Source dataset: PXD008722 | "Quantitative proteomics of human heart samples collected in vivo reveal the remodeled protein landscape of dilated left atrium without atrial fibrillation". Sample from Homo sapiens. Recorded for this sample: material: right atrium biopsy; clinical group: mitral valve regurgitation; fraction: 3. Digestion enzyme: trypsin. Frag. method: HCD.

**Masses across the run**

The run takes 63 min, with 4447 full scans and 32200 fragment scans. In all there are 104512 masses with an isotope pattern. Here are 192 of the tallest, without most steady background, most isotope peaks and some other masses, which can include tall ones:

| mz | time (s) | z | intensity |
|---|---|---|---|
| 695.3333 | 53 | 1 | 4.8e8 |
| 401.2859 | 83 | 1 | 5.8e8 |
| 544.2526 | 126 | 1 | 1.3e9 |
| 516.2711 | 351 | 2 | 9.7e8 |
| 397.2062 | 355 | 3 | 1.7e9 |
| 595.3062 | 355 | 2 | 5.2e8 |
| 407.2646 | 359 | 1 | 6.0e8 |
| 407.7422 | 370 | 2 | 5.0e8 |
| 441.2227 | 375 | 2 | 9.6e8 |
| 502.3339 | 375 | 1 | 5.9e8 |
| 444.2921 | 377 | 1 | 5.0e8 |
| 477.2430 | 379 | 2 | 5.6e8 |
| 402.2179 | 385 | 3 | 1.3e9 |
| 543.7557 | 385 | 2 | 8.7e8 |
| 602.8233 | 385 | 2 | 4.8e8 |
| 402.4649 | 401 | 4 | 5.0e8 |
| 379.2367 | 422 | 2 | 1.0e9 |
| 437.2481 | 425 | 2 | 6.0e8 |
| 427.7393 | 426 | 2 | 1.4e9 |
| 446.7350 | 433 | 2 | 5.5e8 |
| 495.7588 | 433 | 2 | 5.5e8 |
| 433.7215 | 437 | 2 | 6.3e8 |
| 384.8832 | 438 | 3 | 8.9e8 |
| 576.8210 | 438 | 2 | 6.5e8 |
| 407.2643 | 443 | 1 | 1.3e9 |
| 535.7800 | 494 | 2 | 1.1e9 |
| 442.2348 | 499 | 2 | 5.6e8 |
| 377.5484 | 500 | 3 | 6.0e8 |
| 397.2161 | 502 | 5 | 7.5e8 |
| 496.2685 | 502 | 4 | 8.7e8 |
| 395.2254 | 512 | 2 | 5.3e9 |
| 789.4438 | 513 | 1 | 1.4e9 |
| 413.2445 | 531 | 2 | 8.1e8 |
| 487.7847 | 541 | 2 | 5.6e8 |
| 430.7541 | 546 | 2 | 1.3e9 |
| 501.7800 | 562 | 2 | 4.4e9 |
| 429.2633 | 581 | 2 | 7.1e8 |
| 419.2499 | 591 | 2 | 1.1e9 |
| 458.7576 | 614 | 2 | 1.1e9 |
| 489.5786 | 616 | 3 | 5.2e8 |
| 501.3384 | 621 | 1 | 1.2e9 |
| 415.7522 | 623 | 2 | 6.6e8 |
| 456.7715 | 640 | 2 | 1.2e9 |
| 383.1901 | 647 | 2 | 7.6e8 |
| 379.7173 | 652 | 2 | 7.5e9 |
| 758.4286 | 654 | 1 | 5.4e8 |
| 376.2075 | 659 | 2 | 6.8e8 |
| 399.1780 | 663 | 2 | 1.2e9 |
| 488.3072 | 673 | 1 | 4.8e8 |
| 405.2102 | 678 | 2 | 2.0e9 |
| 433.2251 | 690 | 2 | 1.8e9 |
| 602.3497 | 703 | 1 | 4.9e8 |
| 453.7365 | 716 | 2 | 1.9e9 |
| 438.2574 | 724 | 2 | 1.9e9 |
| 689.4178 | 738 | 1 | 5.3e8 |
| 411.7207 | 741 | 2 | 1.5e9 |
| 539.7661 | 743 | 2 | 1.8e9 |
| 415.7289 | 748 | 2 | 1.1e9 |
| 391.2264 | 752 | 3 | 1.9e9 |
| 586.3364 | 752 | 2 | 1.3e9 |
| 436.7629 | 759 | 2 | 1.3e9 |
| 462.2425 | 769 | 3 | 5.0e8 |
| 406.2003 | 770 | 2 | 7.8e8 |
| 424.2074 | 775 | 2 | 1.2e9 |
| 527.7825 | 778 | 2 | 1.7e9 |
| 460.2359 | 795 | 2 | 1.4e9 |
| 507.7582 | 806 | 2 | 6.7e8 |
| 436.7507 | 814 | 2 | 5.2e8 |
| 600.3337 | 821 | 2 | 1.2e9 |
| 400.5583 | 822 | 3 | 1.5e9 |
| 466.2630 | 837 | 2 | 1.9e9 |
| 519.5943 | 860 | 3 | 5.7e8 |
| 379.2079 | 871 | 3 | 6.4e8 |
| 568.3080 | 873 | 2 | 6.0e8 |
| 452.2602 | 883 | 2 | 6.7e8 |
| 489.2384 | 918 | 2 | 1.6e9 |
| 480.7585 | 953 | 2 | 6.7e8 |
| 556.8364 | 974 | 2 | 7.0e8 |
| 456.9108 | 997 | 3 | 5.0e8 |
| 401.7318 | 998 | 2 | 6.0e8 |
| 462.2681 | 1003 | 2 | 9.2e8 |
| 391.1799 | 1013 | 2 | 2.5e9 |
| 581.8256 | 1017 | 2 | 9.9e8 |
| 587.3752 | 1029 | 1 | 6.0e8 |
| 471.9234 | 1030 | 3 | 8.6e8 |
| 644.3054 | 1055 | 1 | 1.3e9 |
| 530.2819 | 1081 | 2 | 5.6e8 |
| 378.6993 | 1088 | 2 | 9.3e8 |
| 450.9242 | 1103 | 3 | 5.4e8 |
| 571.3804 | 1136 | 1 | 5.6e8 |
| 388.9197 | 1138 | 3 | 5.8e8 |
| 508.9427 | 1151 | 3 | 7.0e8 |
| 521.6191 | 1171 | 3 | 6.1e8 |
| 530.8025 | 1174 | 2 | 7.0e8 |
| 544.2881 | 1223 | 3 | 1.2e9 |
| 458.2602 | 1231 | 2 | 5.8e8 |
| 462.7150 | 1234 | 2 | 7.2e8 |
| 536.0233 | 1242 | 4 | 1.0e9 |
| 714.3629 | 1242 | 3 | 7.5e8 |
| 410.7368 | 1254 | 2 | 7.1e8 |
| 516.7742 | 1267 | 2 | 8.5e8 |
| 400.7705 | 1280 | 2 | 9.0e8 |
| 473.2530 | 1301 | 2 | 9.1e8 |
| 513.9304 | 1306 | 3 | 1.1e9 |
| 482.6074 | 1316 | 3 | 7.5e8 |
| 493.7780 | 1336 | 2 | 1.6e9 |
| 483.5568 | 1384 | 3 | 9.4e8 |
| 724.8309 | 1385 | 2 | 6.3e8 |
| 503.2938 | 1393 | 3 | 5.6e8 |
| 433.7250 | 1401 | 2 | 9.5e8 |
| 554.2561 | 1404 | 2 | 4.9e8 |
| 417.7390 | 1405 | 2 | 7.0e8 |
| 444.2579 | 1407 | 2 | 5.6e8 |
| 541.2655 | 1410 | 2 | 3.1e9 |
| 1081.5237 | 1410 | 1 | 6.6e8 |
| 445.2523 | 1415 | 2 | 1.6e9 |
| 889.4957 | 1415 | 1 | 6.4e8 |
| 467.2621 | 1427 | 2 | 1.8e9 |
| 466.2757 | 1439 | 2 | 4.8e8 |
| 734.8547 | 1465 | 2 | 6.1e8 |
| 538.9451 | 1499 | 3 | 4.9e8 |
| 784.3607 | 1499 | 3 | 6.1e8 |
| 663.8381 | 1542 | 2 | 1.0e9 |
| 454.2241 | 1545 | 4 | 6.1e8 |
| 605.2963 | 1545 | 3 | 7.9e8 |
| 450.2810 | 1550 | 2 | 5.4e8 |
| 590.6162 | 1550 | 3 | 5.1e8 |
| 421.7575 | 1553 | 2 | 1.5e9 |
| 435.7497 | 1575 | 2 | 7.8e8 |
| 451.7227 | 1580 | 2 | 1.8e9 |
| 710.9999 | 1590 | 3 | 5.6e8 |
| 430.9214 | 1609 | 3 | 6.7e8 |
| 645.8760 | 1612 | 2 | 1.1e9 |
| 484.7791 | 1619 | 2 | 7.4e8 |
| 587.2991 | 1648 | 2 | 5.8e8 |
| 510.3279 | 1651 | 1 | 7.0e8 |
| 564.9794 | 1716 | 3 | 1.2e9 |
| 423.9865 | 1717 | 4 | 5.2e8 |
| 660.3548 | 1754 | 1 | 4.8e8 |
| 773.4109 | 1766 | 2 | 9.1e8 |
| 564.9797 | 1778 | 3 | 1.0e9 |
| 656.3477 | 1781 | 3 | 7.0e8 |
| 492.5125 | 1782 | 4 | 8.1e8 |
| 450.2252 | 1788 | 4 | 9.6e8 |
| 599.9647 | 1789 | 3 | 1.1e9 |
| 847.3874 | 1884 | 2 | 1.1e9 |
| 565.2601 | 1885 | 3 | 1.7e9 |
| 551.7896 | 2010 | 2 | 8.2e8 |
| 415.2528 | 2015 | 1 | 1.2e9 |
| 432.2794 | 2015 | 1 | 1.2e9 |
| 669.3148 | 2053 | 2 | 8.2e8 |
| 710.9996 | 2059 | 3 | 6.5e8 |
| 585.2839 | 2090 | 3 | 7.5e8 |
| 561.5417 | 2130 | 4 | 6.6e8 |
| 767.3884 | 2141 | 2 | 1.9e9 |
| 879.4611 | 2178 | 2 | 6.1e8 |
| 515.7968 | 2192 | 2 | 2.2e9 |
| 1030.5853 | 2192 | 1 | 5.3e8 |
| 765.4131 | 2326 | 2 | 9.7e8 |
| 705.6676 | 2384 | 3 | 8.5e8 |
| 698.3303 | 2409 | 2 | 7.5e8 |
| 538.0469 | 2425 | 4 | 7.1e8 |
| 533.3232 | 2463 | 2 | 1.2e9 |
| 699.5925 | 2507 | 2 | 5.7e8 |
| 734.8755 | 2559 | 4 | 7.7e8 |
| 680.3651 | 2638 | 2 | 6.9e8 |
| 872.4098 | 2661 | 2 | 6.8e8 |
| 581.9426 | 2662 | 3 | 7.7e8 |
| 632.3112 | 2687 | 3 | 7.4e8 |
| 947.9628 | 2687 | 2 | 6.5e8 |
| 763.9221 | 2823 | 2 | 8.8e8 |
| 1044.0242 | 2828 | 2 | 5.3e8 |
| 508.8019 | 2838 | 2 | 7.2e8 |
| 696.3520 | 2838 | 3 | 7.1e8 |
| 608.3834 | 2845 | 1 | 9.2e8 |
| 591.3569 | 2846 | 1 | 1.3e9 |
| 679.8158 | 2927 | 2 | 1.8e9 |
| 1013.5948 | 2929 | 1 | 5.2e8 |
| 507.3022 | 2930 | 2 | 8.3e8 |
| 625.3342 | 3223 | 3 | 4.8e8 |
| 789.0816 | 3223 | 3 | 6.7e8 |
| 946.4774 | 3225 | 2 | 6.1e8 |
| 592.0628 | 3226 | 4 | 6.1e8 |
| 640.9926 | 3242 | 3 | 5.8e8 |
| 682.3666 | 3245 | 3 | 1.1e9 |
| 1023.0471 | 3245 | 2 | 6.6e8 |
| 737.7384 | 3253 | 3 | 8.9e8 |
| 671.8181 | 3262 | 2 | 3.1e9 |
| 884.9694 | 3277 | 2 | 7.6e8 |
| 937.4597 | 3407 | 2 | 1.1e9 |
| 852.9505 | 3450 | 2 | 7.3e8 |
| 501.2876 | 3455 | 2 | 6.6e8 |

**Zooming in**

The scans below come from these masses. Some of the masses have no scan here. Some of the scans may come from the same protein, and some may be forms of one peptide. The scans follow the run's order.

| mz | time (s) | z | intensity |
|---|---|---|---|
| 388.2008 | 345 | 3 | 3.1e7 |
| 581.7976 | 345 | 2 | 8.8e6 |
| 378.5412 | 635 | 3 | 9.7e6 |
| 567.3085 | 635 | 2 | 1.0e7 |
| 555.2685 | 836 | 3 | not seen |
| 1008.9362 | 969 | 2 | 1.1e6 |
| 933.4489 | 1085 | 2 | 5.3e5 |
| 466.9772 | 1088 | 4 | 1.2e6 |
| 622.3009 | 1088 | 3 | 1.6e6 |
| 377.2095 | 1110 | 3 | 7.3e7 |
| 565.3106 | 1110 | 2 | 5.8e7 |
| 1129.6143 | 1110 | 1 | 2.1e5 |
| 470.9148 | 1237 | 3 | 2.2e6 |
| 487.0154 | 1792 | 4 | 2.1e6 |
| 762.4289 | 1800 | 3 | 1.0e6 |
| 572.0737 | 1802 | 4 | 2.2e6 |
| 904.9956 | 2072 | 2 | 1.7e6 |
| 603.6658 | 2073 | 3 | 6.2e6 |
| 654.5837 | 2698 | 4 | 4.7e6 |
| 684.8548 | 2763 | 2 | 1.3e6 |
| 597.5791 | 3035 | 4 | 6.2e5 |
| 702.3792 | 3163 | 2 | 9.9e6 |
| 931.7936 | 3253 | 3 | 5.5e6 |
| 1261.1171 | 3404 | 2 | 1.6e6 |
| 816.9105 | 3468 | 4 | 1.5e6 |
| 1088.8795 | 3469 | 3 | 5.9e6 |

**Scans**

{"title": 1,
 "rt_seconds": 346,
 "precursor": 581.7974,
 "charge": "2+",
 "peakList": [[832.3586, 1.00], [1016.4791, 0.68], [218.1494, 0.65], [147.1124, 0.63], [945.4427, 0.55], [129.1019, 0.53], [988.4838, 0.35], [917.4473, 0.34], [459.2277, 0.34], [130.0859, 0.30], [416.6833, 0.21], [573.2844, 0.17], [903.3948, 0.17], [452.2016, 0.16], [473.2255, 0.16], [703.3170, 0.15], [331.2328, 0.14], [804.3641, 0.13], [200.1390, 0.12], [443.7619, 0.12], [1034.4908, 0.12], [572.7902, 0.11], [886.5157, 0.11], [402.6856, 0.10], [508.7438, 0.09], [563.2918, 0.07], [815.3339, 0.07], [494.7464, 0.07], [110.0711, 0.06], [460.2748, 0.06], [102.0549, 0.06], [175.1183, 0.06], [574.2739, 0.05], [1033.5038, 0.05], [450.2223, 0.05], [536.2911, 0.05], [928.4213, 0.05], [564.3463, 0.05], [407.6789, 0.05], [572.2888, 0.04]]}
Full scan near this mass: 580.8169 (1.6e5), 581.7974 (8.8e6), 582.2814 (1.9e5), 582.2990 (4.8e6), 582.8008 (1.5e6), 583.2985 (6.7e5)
Match: RKC(cam)EEEIAK
Match confidence: confident, 99%
Source protein: Kinesin-1 heavy chain (KIF5B, P33176)
Annotation:
- immonium E, 102.0549
- y1-H2O+, 129.1019
- y1-NH3+, 130.0859
- y1+, 147.1124
- y2-H2O+, 200.1390
- y2+, 218.1494
- y3+, 331.2328
- b6-H2O++, 407.6789
- b6++, 416.6833
- y4+, 460.2748
- b7++, 473.2255
- b8++, 508.7438
- y5-NH3+, 572.2888
- precursor-H2O++, 572.7902
- precursor-NH3++, 573.2844
- b4+, 574.2739
- b5+, 703.3170
- a6+, 804.3641
- b6-NH3+, 815.3339
- b6+, 832.3586
- a7+, 917.4473
- b7-NH3+, 928.4213
- b7+, 945.4427
- a8+, 988.4838
- b8+, 1016.4791

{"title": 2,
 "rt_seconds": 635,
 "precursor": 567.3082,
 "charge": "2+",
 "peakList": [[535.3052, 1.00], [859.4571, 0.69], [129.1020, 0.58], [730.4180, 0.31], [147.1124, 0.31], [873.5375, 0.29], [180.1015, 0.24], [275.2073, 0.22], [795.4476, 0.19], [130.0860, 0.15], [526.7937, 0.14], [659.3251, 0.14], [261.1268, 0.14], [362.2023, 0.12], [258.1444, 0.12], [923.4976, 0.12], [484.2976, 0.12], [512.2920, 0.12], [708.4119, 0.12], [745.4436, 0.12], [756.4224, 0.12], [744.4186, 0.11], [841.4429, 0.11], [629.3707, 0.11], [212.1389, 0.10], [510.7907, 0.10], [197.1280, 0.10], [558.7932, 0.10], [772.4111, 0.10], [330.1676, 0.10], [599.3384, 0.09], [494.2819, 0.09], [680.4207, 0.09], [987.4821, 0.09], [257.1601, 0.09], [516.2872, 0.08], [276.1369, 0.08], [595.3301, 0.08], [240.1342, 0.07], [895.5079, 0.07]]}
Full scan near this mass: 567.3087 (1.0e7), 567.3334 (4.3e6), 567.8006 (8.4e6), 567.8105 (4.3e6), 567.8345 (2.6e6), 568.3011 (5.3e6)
Match: ARGNIM(ox)LSQK
Match confidence: confident, 99%
Source protein: Peroxisomal multifunctional enzyme type 2 (HSD17B4, P51659)
Annotation:
- y1-H2O+, 129.1020
- y1-NH3+, 130.0860
- y1+, 147.1124
- y2-H2O+, 257.1601
- y2-NH3+, 258.1444
- b6++, 330.1676
- y3+, 362.2023
- a5+, 484.2976
- b5-H2O+, 494.2819
- b5+, 512.2920
- precursor-CH4SO++, 535.3052
- precursor-NH3++, 558.7932
- b6-CH4SO+, 595.3301
- b6+, 659.3251
- b7-CH4SO+, 708.4119
- a7+, 744.4186
- b7+, 772.4111
- b8-CH4SO+, 795.4476
- b9-CH4SO+, 923.4976

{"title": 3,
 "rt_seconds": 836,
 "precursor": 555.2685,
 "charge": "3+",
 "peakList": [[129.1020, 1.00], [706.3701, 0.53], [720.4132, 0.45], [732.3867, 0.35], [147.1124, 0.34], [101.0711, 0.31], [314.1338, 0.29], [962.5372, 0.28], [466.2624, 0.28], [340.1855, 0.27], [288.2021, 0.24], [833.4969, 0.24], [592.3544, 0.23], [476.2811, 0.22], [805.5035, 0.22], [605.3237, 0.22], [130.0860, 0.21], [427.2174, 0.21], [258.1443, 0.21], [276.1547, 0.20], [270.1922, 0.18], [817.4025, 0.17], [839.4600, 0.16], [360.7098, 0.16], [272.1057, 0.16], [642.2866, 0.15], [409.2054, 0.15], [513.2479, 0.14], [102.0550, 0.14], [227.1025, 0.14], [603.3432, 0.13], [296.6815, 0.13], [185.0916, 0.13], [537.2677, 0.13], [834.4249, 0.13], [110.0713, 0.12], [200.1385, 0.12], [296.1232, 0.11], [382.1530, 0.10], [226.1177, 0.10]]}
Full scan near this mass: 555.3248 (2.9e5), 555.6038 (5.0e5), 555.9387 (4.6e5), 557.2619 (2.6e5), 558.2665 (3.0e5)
Match: C(cam)KQ(-nh3)LESTQTESNKK
Match confidence: likely, 75%
Competing matches: anything else - unlikely, 25%
Source protein: Kinesin-1 heavy chain (KIF5B, P33176), if the peptide is right
Annotation:
- immonium Q, 101.0711
- immonium E, 102.0550
- y1-H2O+, 129.1020
- y1-NH3+, 130.0860
- y1+, 147.1124
- b2-NH3+, 272.1057
- b3-H2O+, 382.1530
- y7-NH3++, 409.2054
- y4+, 476.2811
- b4+, 513.2479
- y5+, 605.3237
- b5+, 642.2866
- y6+, 706.3701
- y7-NH3+, 817.4025
- y7+, 834.4249

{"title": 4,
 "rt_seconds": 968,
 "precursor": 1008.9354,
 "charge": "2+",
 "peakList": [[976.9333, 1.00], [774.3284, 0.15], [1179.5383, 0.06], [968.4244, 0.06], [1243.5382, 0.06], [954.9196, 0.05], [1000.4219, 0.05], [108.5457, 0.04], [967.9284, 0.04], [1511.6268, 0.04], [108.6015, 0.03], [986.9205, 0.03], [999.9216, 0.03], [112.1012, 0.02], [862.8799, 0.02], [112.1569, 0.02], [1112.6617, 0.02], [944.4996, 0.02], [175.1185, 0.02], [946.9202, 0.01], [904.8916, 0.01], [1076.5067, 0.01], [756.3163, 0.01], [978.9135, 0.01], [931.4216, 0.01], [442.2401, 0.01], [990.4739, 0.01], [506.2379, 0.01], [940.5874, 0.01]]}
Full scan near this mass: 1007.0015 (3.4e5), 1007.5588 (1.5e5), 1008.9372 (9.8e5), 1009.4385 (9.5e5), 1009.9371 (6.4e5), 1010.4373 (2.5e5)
Match: TTM(ox)RPQSFYDGSHSC(cam)AR
Match confidence: possible, 60%
Competing matches: anything else - possible, 40%
Source protein: S-methyl-5'-thioadenosine phosphorylase (MTAP, Q13126), if the peptide is right
Annotation:
- y1+, 175.1185
- b4-CH4SO+, 442.2401
- b4+, 506.2379
- y13++, 756.3163
- y7+, 774.3284
- precursor-CH4SO++, 976.9333
- precursor-H2O++, 999.9216
- precursor-NH3++, 1000.4219
- b10-CH4SO+, 1179.5383
- b10+, 1243.5382
- y13+, 1511.6268

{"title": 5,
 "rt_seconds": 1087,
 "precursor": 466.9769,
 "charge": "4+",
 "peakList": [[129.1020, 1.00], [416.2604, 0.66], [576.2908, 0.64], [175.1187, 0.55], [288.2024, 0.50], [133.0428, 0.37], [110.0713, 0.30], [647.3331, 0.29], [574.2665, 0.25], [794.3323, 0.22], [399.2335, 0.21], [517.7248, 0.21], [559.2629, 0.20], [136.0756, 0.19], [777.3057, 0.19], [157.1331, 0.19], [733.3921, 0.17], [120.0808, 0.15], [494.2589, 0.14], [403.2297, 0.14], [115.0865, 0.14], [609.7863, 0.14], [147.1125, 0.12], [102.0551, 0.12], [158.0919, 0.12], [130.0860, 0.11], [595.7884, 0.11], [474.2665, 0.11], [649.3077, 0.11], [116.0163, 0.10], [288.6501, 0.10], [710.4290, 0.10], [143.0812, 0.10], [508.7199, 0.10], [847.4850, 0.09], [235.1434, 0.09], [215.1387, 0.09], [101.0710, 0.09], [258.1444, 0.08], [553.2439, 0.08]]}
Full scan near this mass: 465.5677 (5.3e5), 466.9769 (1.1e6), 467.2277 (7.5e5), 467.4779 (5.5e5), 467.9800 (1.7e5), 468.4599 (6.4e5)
Match: KM(ox)EENEKELAAC(cam)QLR
Match confidence: confident, 99%
Source protein: Kinesin-1 heavy chain (KIF5B, P33176)
Annotation:
- immonium Q, 101.0710
- immonium E, 102.0551
- int(AA-CO), 115.0865
- immonium C(cam), 133.0428
- int(AA), 143.0812
- y1-NH3+, 158.0919
- y1+, 175.1187
- int(EK), 258.1444
- y2+, 288.2024
- y4++, 288.6501
- y3-NH3+, 399.2335
- y3+, 416.2604
- b8-H2O++, 508.7199
- b8++, 517.7248
- y4-NH3+, 559.2629
- b9++, 574.2665
- y4+, 576.2908
- b10++, 609.7863
- y5+, 647.3331
- b6+, 777.3057

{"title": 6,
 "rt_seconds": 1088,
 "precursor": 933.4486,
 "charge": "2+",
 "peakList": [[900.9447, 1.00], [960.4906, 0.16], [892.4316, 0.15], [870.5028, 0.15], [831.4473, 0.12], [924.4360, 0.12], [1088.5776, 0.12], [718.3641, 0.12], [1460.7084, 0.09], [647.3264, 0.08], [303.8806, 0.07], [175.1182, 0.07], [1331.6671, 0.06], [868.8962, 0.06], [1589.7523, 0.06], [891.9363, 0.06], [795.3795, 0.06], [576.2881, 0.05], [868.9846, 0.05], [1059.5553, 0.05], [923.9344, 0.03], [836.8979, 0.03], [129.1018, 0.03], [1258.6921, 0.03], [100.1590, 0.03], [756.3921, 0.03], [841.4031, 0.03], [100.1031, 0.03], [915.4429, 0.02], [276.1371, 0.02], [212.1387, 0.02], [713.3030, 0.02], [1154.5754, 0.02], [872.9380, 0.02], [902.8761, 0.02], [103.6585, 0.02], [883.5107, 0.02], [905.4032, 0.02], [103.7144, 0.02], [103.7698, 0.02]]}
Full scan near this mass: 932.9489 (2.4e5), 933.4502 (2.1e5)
Match: KM(ox)EENEKELAAC(cam)QLR via the M+1 peak
Match confidence: confident, 99%
Source protein: Kinesin-1 heavy chain (KIF5B, P33176)
Annotation:
- y1+, 175.1182
- b2-CH4SO+, 212.1387
- b2+, 276.1371
- y4+, 576.2881
- y5+, 647.3264
- b6-CH4SO+, 713.3030
- y6+, 718.3641
- y13++, 795.3795
- y7+, 831.4473
- y14-CH4SO++, 836.8979
- b7-CH4SO+, 841.4031
- y14++, 868.8962
- precursor-CH4SO++, 900.9447
- b7+, 905.4032
- precursor-H2O++, 923.9344
- precursor-NH3++, 924.4360
- y8+, 960.4906
- y9+, 1088.5776
- y11+, 1331.6671
- y12+, 1460.7084
- y13+, 1589.7523

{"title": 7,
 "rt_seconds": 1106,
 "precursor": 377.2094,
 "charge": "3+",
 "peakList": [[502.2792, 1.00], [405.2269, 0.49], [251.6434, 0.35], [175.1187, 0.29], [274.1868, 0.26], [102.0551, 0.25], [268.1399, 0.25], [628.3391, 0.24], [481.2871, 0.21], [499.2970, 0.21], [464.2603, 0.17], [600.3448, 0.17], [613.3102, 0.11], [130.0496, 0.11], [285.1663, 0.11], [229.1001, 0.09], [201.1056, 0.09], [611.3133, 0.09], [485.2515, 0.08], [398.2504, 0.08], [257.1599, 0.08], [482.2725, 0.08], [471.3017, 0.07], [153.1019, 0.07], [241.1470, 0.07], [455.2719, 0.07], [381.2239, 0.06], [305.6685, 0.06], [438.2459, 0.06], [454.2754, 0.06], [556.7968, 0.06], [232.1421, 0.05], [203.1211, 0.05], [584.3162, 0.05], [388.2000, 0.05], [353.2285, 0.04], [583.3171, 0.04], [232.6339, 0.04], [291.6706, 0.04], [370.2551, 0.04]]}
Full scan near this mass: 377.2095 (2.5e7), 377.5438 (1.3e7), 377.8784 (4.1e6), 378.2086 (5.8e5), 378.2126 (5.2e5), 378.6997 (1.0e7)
Match: QRLTEPMVR
Match confidence: confident, 99%
Source protein: NADH-ubiquinone oxidoreductase 75 kDa subunit, mitochondrial (NDUFS1, P28331)
Annotation:
- immonium E, 102.0551
- y1+, 175.1187
- int(PM-CO), 201.1056
- int(PM), 229.1001
- b4-H2O++, 241.1470
- y4++, 251.6434
- y2-NH3+, 257.1599
- b2-NH3+, 268.1399
- y2+, 274.1868
- b2+, 285.1663
- b5-H2O++, 305.6685
- a3+, 370.2551
- b3-NH3+, 381.2239
- y3-NH3+, 388.2000
- b3+, 398.2504
- y3+, 405.2269
- a4+, 471.3017
- b4-H2O+, 481.2871
- b4-NH3+, 482.2725
- y4-NH3+, 485.2515
- b4+, 499.2970
- y4+, 502.2792
- a5+, 600.3448
- b5-NH3+, 611.3133
- y5-H2O+, 613.3102
- b5+, 628.3391

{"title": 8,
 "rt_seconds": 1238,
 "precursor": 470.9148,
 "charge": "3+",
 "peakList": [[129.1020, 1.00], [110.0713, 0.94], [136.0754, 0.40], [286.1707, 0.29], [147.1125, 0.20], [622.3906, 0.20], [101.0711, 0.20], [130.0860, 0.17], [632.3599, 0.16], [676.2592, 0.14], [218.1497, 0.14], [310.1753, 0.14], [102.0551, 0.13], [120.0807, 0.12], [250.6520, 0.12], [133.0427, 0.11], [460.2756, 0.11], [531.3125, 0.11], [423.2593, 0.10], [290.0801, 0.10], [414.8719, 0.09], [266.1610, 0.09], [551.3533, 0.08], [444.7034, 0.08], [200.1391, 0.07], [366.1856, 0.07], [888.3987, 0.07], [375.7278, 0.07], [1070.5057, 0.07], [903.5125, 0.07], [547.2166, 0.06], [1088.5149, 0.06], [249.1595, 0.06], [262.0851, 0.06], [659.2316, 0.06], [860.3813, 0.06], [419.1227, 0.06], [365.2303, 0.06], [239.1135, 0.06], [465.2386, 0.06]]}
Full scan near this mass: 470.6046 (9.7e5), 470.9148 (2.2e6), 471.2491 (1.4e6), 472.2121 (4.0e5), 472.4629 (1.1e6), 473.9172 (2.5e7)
Match: KC(cam)EEEIAKLYK
Match confidence: confident, 99%
Source protein: Kinesin-1 heavy chain (KIF5B, P33176)
Annotation:
- immonium E, 102.0551
- y1-H2O+, 129.1020
- y1-NH3+, 130.0860
- immonium C(cam), 133.0427
- immonium Y, 136.0754
- y1+, 147.1125
- y2+, 310.1753
- int(C(cam)EE), 419.1227
- y3+, 423.2593
- precursor-NH3+++, 465.2386
- b4+, 547.2166
- y4+, 551.3533
- y5+, 622.3906
- b5-NH3+, 659.2316
- b5+, 676.2592
- b7+, 860.3813

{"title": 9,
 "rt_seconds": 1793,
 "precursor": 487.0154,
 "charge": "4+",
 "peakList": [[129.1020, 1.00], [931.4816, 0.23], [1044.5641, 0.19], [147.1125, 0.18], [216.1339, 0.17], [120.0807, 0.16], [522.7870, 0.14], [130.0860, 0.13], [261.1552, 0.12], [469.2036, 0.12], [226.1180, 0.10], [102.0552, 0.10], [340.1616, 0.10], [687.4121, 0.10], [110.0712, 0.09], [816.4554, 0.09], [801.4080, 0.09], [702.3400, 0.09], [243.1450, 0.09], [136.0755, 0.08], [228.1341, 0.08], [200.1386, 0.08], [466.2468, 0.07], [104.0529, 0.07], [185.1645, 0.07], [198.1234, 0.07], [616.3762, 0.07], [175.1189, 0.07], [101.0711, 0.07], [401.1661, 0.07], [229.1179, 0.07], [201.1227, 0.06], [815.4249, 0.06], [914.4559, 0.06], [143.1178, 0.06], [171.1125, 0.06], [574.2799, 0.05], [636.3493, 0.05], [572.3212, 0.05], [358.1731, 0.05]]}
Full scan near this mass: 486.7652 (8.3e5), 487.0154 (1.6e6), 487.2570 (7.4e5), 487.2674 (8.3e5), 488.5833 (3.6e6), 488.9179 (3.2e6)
Match: VSKTGAEGAVLDEAKNINK via the M+1 peak
Match confidence: confident, 99%
Source protein: Kinesin-1 heavy chain (KIF5B, P33176) (or a close relative)
Annotation:
- immonium E, 102.0552
- y1-H2O+, 129.1020
- y1-NH3+, 130.0860
- y1+, 147.1125
- b5-H2O++, 228.1341
- y2-H2O+, 243.1450
- y2+, 261.1552
- y8++, 466.2468
- y9++, 522.7870
- y10++, 572.3212
- y5+, 616.3762
- y12++, 636.3493
- y6+, 687.4121
- b9+, 801.4080
- y16++, 815.4249
- y7+, 816.4554
- y8-NH3+, 914.4559
- y8+, 931.4816
- y9+, 1044.5641

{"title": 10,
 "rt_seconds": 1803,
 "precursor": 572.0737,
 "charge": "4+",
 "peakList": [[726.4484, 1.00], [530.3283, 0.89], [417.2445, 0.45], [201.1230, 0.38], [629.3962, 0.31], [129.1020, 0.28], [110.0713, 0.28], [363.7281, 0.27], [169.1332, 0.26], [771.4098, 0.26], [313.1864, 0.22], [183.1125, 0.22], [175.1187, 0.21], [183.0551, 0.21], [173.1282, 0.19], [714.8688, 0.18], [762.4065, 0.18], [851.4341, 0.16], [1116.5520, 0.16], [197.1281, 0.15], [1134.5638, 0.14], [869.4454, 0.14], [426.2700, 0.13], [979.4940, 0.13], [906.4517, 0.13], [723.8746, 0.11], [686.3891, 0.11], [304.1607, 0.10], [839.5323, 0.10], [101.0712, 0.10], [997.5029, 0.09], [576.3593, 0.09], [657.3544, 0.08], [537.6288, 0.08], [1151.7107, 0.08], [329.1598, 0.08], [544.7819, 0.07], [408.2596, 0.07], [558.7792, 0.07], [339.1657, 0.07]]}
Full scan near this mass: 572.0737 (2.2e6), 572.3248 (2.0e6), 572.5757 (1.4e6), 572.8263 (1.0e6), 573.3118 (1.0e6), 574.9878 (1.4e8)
Match: EVQQIRDQHPSKIPVIIER
Match confidence: confident, 99%
Source protein: Microtubule-associated protein 1 light chain 3 alpha (MAP1LC3A, Q9H492)
Annotation:
- immonium Q, 101.0712
- immonium H, 110.0713
- int(PV-CO), 169.1332
- y1+, 175.1187
- int(PV), 197.1281
- a2+, 201.1230
- y2+, 304.1607
- int(PSK), 313.1864
- b3-H2O+, 339.1657
- y6++, 363.7281
- y3+, 417.2445
- int(PSKI), 426.2700
- y4+, 530.3283
- b9-H2O++, 558.7792
- y10++, 576.3593
- y5+, 629.3962
- y17+++, 686.3891
- b12-H2O++, 714.8688
- b12++, 723.8746
- y6+, 726.4484
- b13-H2O++, 771.4098
- y7+, 839.5323
- b7-H2O+, 851.4341
- b7+, 869.4454
- b8-H2O+, 979.4940
- b8+, 997.5029
- b9-H2O+, 1116.5520
- b9+, 1134.5638
- y10+, 1151.7107

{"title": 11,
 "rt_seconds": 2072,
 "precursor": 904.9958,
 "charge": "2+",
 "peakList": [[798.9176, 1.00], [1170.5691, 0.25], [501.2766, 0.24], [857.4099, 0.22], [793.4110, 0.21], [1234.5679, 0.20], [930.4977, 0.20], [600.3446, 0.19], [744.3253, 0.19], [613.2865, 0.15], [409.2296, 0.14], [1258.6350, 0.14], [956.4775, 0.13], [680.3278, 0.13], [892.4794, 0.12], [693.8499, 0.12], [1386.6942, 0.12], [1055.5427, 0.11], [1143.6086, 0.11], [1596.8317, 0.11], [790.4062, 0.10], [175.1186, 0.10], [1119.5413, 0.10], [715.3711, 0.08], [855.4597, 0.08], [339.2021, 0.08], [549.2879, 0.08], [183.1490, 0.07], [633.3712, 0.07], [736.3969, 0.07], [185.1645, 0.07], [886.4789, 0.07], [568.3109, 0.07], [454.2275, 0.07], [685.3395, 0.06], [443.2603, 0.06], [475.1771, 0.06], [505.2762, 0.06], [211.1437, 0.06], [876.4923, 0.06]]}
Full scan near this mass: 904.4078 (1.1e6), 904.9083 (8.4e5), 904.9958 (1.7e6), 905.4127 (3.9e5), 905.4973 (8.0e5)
Match: VLPIQDNVSKDVPQTR
Match confidence: confident, 99%
Source protein: Protein FAM114A2 (FAM114A2, Q9NRY5)
Annotation:
- y1+, 175.1186
- int(LP-CO), 183.1490
- a2+, 185.1645
- int(LP), 211.1437
- int(PIQ), 339.2021
- int(PIQD), 454.2275
- y4+, 501.2766
- y5+, 600.3446
- y12-NH3++, 685.3395
- y12++, 693.8499
- y6+, 715.3711
- y14-NH3++, 790.4062
- y14++, 798.9176
- y15++, 855.4597
- y8+, 930.4977
- y10+, 1143.6086
- y11+, 1258.6350
- y12+, 1386.6942
- y14+, 1596.8317
Probable second peptide in the scan: SSENGVDYVIMGM(ox)PHR/2 at m/z 904.41, with y3+ 409.2296, b5+ 475.1771, y5+ 613.2865, y6+ 744.3253, y7+ 857.4099, y8+ 956.4775, y9+ 1119.5413, y10+ 1234.5679

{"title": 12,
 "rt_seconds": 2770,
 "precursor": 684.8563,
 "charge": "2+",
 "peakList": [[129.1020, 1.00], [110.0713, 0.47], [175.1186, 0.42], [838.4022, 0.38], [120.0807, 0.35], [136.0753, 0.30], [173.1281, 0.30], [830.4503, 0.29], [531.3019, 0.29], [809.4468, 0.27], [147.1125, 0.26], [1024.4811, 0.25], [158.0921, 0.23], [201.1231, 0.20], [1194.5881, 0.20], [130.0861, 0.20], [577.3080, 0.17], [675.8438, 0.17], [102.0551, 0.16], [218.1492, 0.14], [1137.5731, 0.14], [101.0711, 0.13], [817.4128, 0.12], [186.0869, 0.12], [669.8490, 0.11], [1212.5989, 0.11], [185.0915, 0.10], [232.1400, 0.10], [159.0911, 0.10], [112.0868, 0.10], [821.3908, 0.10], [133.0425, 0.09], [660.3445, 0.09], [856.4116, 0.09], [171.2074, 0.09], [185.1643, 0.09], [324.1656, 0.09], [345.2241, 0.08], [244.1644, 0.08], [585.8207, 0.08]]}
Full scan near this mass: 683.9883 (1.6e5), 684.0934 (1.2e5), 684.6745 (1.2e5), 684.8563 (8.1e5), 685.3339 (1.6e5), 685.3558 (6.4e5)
Match: (pyro)-QSPSRGLEWLGR
Match confidence: confident, 99%
Source protein: Immunoglobulin heavy variable 6-1 (IGHV6-1, A0A0B4J1U7)
Annotation:
- immonium Q, 101.0711
- immonium E, 102.0551
- immonium R-NH3, 112.0868
- y1-NH3+, 158.0921
- immonium W, 159.0911
- y1+, 175.1186
- y2+, 232.1400
- y3+, 345.2241
- y4+, 531.3019
- y10-NH3++, 577.3080
- y10++, 585.8207
- y5+, 660.3445
- precursor-H2O++, 675.8438
- y7+, 830.4503
- b8+, 838.4022
- b9+, 1024.4811
- b10+, 1137.5731
- b11+, 1194.5881

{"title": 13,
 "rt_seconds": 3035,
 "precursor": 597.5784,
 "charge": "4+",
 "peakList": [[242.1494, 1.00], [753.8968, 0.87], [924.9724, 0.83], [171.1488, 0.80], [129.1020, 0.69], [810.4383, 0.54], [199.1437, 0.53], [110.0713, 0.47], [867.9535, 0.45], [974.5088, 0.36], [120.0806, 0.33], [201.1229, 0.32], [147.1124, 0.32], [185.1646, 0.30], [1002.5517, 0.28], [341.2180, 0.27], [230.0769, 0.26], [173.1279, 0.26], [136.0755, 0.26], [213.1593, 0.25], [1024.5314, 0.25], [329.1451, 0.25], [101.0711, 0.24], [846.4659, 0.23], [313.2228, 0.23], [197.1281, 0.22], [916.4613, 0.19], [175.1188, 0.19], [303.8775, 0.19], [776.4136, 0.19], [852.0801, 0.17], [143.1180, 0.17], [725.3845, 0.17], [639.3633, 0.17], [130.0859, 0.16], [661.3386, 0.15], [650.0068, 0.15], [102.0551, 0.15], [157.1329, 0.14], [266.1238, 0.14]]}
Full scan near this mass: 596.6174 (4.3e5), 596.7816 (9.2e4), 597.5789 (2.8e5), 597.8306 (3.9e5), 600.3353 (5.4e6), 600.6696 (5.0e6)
Match: GALVVVNDLGGDFKGVGKGSLAADK
Match confidence: confident, 99%
Source protein: Peroxisomal multifunctional enzyme type 2 (HSD17B4, P51659)
Annotation:
- a2+, 101.0711
- immonium F, 120.0806
- y1-H2O+, 129.1020
- y1-NH3+, 130.0859
- y1+, 147.1124
- int(VV-CO), 171.1488
- int(SL-CO), 173.1279
- int(LV-CO), 185.1646
- int(VV), 199.1437
- int(SL), 201.1229
- int(LV), 213.1593
- int(ND), 230.0769
- b3+, 242.1494
- a4+, 313.2228
- int(VND), 329.1451
- b4+, 341.2180
- y13++, 639.3633
- y20+++, 650.0068
- y15++, 725.3845
- y16++, 753.8968
- y17++, 810.4383
- y9+, 846.4659
- y18++, 867.9535
- y19-NH3++, 916.4613
- y19++, 924.9724
- y20++, 974.5088
- y11+, 1002.5517

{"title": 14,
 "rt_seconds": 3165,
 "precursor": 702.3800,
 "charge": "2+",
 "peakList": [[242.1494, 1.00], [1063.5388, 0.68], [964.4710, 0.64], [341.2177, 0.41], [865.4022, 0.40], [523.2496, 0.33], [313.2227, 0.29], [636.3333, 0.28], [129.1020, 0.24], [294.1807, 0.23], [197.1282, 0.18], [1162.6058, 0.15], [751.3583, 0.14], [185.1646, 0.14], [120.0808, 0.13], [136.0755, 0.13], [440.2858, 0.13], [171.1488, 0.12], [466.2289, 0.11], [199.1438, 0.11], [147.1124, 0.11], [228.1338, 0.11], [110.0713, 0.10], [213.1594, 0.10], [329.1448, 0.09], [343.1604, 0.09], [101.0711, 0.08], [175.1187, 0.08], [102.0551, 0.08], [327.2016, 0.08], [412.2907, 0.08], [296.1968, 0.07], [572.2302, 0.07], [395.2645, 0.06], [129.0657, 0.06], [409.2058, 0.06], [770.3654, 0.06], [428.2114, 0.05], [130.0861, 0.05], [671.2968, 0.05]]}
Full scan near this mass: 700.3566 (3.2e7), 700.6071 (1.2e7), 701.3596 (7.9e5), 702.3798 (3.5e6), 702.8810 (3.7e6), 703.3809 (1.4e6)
Against scan 13, the neutral mass is about 983.54 Da lighter. Recurring here: scan 13's b3+, b4+ and y1+.
Match: GALVVVNDLGGDFK
Match confidence: confident, 99%
Source protein: Peroxisomal multifunctional enzyme type 2 (HSD17B4, P51659)
Annotation:
- a2+, 101.0711
- immonium F, 120.0808
- b2+, 129.0657
- y1-H2O+, 129.1020
- y1-NH3+, 130.0861
- y1+, 147.1124
- int(VV-CO), 171.1488
- int(LV-CO), 185.1646
- int(VV), 199.1438
- int(LV), 213.1594
- int(LGG), 228.1338
- b3+, 242.1494
- y2+, 294.1807
- a4+, 313.2227
- int(VND), 329.1448
- b4+, 341.2177
- int(NDL), 343.1604
- y3+, 409.2058
- a5+, 412.2907
- int(VVND), 428.2114
- b5+, 440.2858
- y4+, 466.2289
- y5+, 523.2496
- y6+, 636.3333
- y7+, 751.3583
- y8+, 865.4022
- y9+, 964.4710
- y10+, 1063.5388
- y11+, 1162.6058

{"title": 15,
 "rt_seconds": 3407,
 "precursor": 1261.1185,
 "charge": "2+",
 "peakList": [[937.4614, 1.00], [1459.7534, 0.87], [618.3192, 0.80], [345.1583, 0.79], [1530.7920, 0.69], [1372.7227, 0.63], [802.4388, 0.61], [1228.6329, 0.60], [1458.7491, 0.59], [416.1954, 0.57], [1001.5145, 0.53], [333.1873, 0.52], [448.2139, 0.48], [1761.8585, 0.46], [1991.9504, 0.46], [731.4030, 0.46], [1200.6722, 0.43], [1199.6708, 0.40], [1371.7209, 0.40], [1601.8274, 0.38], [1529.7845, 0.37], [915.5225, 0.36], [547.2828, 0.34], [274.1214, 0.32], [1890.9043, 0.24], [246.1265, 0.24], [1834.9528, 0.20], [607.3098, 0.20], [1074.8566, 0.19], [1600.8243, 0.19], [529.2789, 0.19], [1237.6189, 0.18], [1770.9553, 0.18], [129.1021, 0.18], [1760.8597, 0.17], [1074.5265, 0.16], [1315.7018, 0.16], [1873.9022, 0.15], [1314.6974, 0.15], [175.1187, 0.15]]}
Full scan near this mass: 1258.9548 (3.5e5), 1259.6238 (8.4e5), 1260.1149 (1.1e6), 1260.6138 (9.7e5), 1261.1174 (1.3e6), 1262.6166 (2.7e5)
Match: no confident match

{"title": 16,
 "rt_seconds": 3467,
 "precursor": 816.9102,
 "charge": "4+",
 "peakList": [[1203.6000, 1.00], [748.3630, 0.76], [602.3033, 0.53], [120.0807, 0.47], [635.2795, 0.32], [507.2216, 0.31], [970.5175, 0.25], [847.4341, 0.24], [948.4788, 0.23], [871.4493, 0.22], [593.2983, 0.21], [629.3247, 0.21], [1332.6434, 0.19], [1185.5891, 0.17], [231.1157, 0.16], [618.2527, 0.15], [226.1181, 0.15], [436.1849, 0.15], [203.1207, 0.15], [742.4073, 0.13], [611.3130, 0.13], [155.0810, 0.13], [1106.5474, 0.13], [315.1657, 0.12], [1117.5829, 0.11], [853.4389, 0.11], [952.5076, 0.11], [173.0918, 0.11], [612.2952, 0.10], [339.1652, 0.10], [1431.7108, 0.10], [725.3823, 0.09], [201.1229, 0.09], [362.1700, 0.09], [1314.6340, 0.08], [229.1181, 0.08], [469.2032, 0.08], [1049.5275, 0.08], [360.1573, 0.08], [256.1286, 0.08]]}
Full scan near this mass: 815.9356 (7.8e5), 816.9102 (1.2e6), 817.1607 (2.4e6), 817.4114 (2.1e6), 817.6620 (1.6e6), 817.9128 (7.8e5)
Match: ATAASNLIEVFVDGQSVMVEPGTTVLQAC(cam)EK
Match confidence: confident, 99%
Source protein: NADH-ubiquinone oxidoreductase 75 kDa subunit, mitochondrial (NDUFS1, P28331)
Annotation:
- immonium F, 120.0807
- b2-H2O+, 155.0810
- b2+, 173.0918
- int(TV), 201.1229
- int(VM-CO), 203.1207
- b3-H2O+, 226.1181
- int(EV), 229.1181
- int(VM), 231.1157
- int(PGT), 256.1286
- b4+, 315.1657
- int(MVE), 360.1573
- int(FVD), 362.1700
- y3+, 436.1849
- y4+, 507.2216
- y11-H2O++, 593.2983
- y11++, 602.3033
- b7-H2O+, 611.3130
- b7-NH3+, 612.2952
- y5-NH3+, 618.2527
- b7+, 629.3247
- y5+, 635.2795
- b8-NH3+, 725.3823
- b8+, 742.4073
- y6+, 748.3630
- y7+, 847.4341
- b9-H2O+, 853.4389
- b9+, 871.4493
- y8+, 948.4788
- b10-H2O+, 952.5076
- b10+, 970.5175
- y9+, 1049.5275
- y10+, 1106.5474
- b11+, 1117.5829
- y11-H2O+, 1185.5891
- y11+, 1203.6000
- y12+, 1332.6434
- y13+, 1431.7108

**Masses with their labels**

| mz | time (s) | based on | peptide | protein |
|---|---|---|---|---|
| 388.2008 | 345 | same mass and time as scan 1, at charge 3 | RKC(cam)EEEIAK | KIF5B |
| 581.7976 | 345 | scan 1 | RKC(cam)EEEIAK | KIF5B |
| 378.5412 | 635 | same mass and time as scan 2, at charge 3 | ARGNIM(ox)LSQK | HSD17B4 |
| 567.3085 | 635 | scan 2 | ARGNIM(ox)LSQK | HSD17B4 |
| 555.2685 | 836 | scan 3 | C(cam)KQ(-nh3)LESTQTESNKK (uncertain) | KIF5B, if the peptide is right |
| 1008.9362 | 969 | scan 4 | TTM(ox)RPQSFYDGSHSC(cam)AR (uncertain) | MTAP, if the peptide is right |
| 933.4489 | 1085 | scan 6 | KM(ox)EENEKELAAC(cam)QLR via the M+1 peak | KIF5B |
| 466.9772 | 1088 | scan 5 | KM(ox)EENEKELAAC(cam)QLR | KIF5B |
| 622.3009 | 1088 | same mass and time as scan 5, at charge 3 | KM(ox)EENEKELAAC(cam)QLR | KIF5B |
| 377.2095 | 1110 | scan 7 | QRLTEPMVR | NDUFS1 |
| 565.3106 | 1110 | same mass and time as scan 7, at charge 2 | QRLTEPMVR | NDUFS1 |
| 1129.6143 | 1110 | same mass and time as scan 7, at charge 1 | QRLTEPMVR | NDUFS1 |
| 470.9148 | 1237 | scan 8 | KC(cam)EEEIAKLYK | KIF5B |
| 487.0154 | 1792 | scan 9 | VSKTGAEGAVLDEAKNINK via the M+1 peak | KIF5B (or a close relative) |
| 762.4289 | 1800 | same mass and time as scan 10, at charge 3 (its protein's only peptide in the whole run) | EVQQIRDQHPSKIPVIIER | MAP1LC3A (rests on one peptide) |
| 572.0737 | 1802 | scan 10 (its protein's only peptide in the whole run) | EVQQIRDQHPSKIPVIIER | MAP1LC3A (rests on one peptide) |
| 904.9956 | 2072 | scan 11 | VLPIQDNVSKDVPQTR | FAM114A2 |
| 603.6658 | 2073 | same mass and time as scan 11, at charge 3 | VLPIQDNVSKDVPQTR | FAM114A2 |
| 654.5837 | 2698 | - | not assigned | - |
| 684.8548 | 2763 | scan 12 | (pyro)-QSPSRGLEWLGR | IGHV6-1 |
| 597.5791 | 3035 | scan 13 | GALVVVNDLGGDFKGVGKGSLAADK | HSD17B4 |
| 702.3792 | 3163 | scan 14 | GALVVVNDLGGDFK | HSD17B4 |
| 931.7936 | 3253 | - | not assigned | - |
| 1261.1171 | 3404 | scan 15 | not assigned | - |
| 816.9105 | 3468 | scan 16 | ATAASNLIEVFVDGQSVMVEPGTTVLQAC(cam)EK | NDUFS1 |
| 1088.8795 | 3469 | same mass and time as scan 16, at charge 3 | ATAASNLIEVFVDGQSVMVEPGTTVLQAC(cam)EK | NDUFS1 |

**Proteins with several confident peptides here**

- Scans 1, 5, 6, 8 and 9: 4 peptides of Kinesin-1 heavy chain (KIF5B, P33176). These scans cover residues 238-256, 419-430 and 621-635 of its 963 residues. 1 of the peptides could also come from a close relative. Scan 3 may belong here too.
- Scans 2, 13 and 14: 3 peptides of Peroxisomal multifunctional enzyme type 2 (HSD17B4, P51659). These scans cover residues 33-57 and 716-725 of its 736 residues.
- Scans 7 and 16: 2 peptides of NADH-ubiquinone oxidoreductase 75 kDa subunit, mitochondrial (NDUFS1, P28331). These scans cover residues 25-55 and 300-308 of its 727 residues.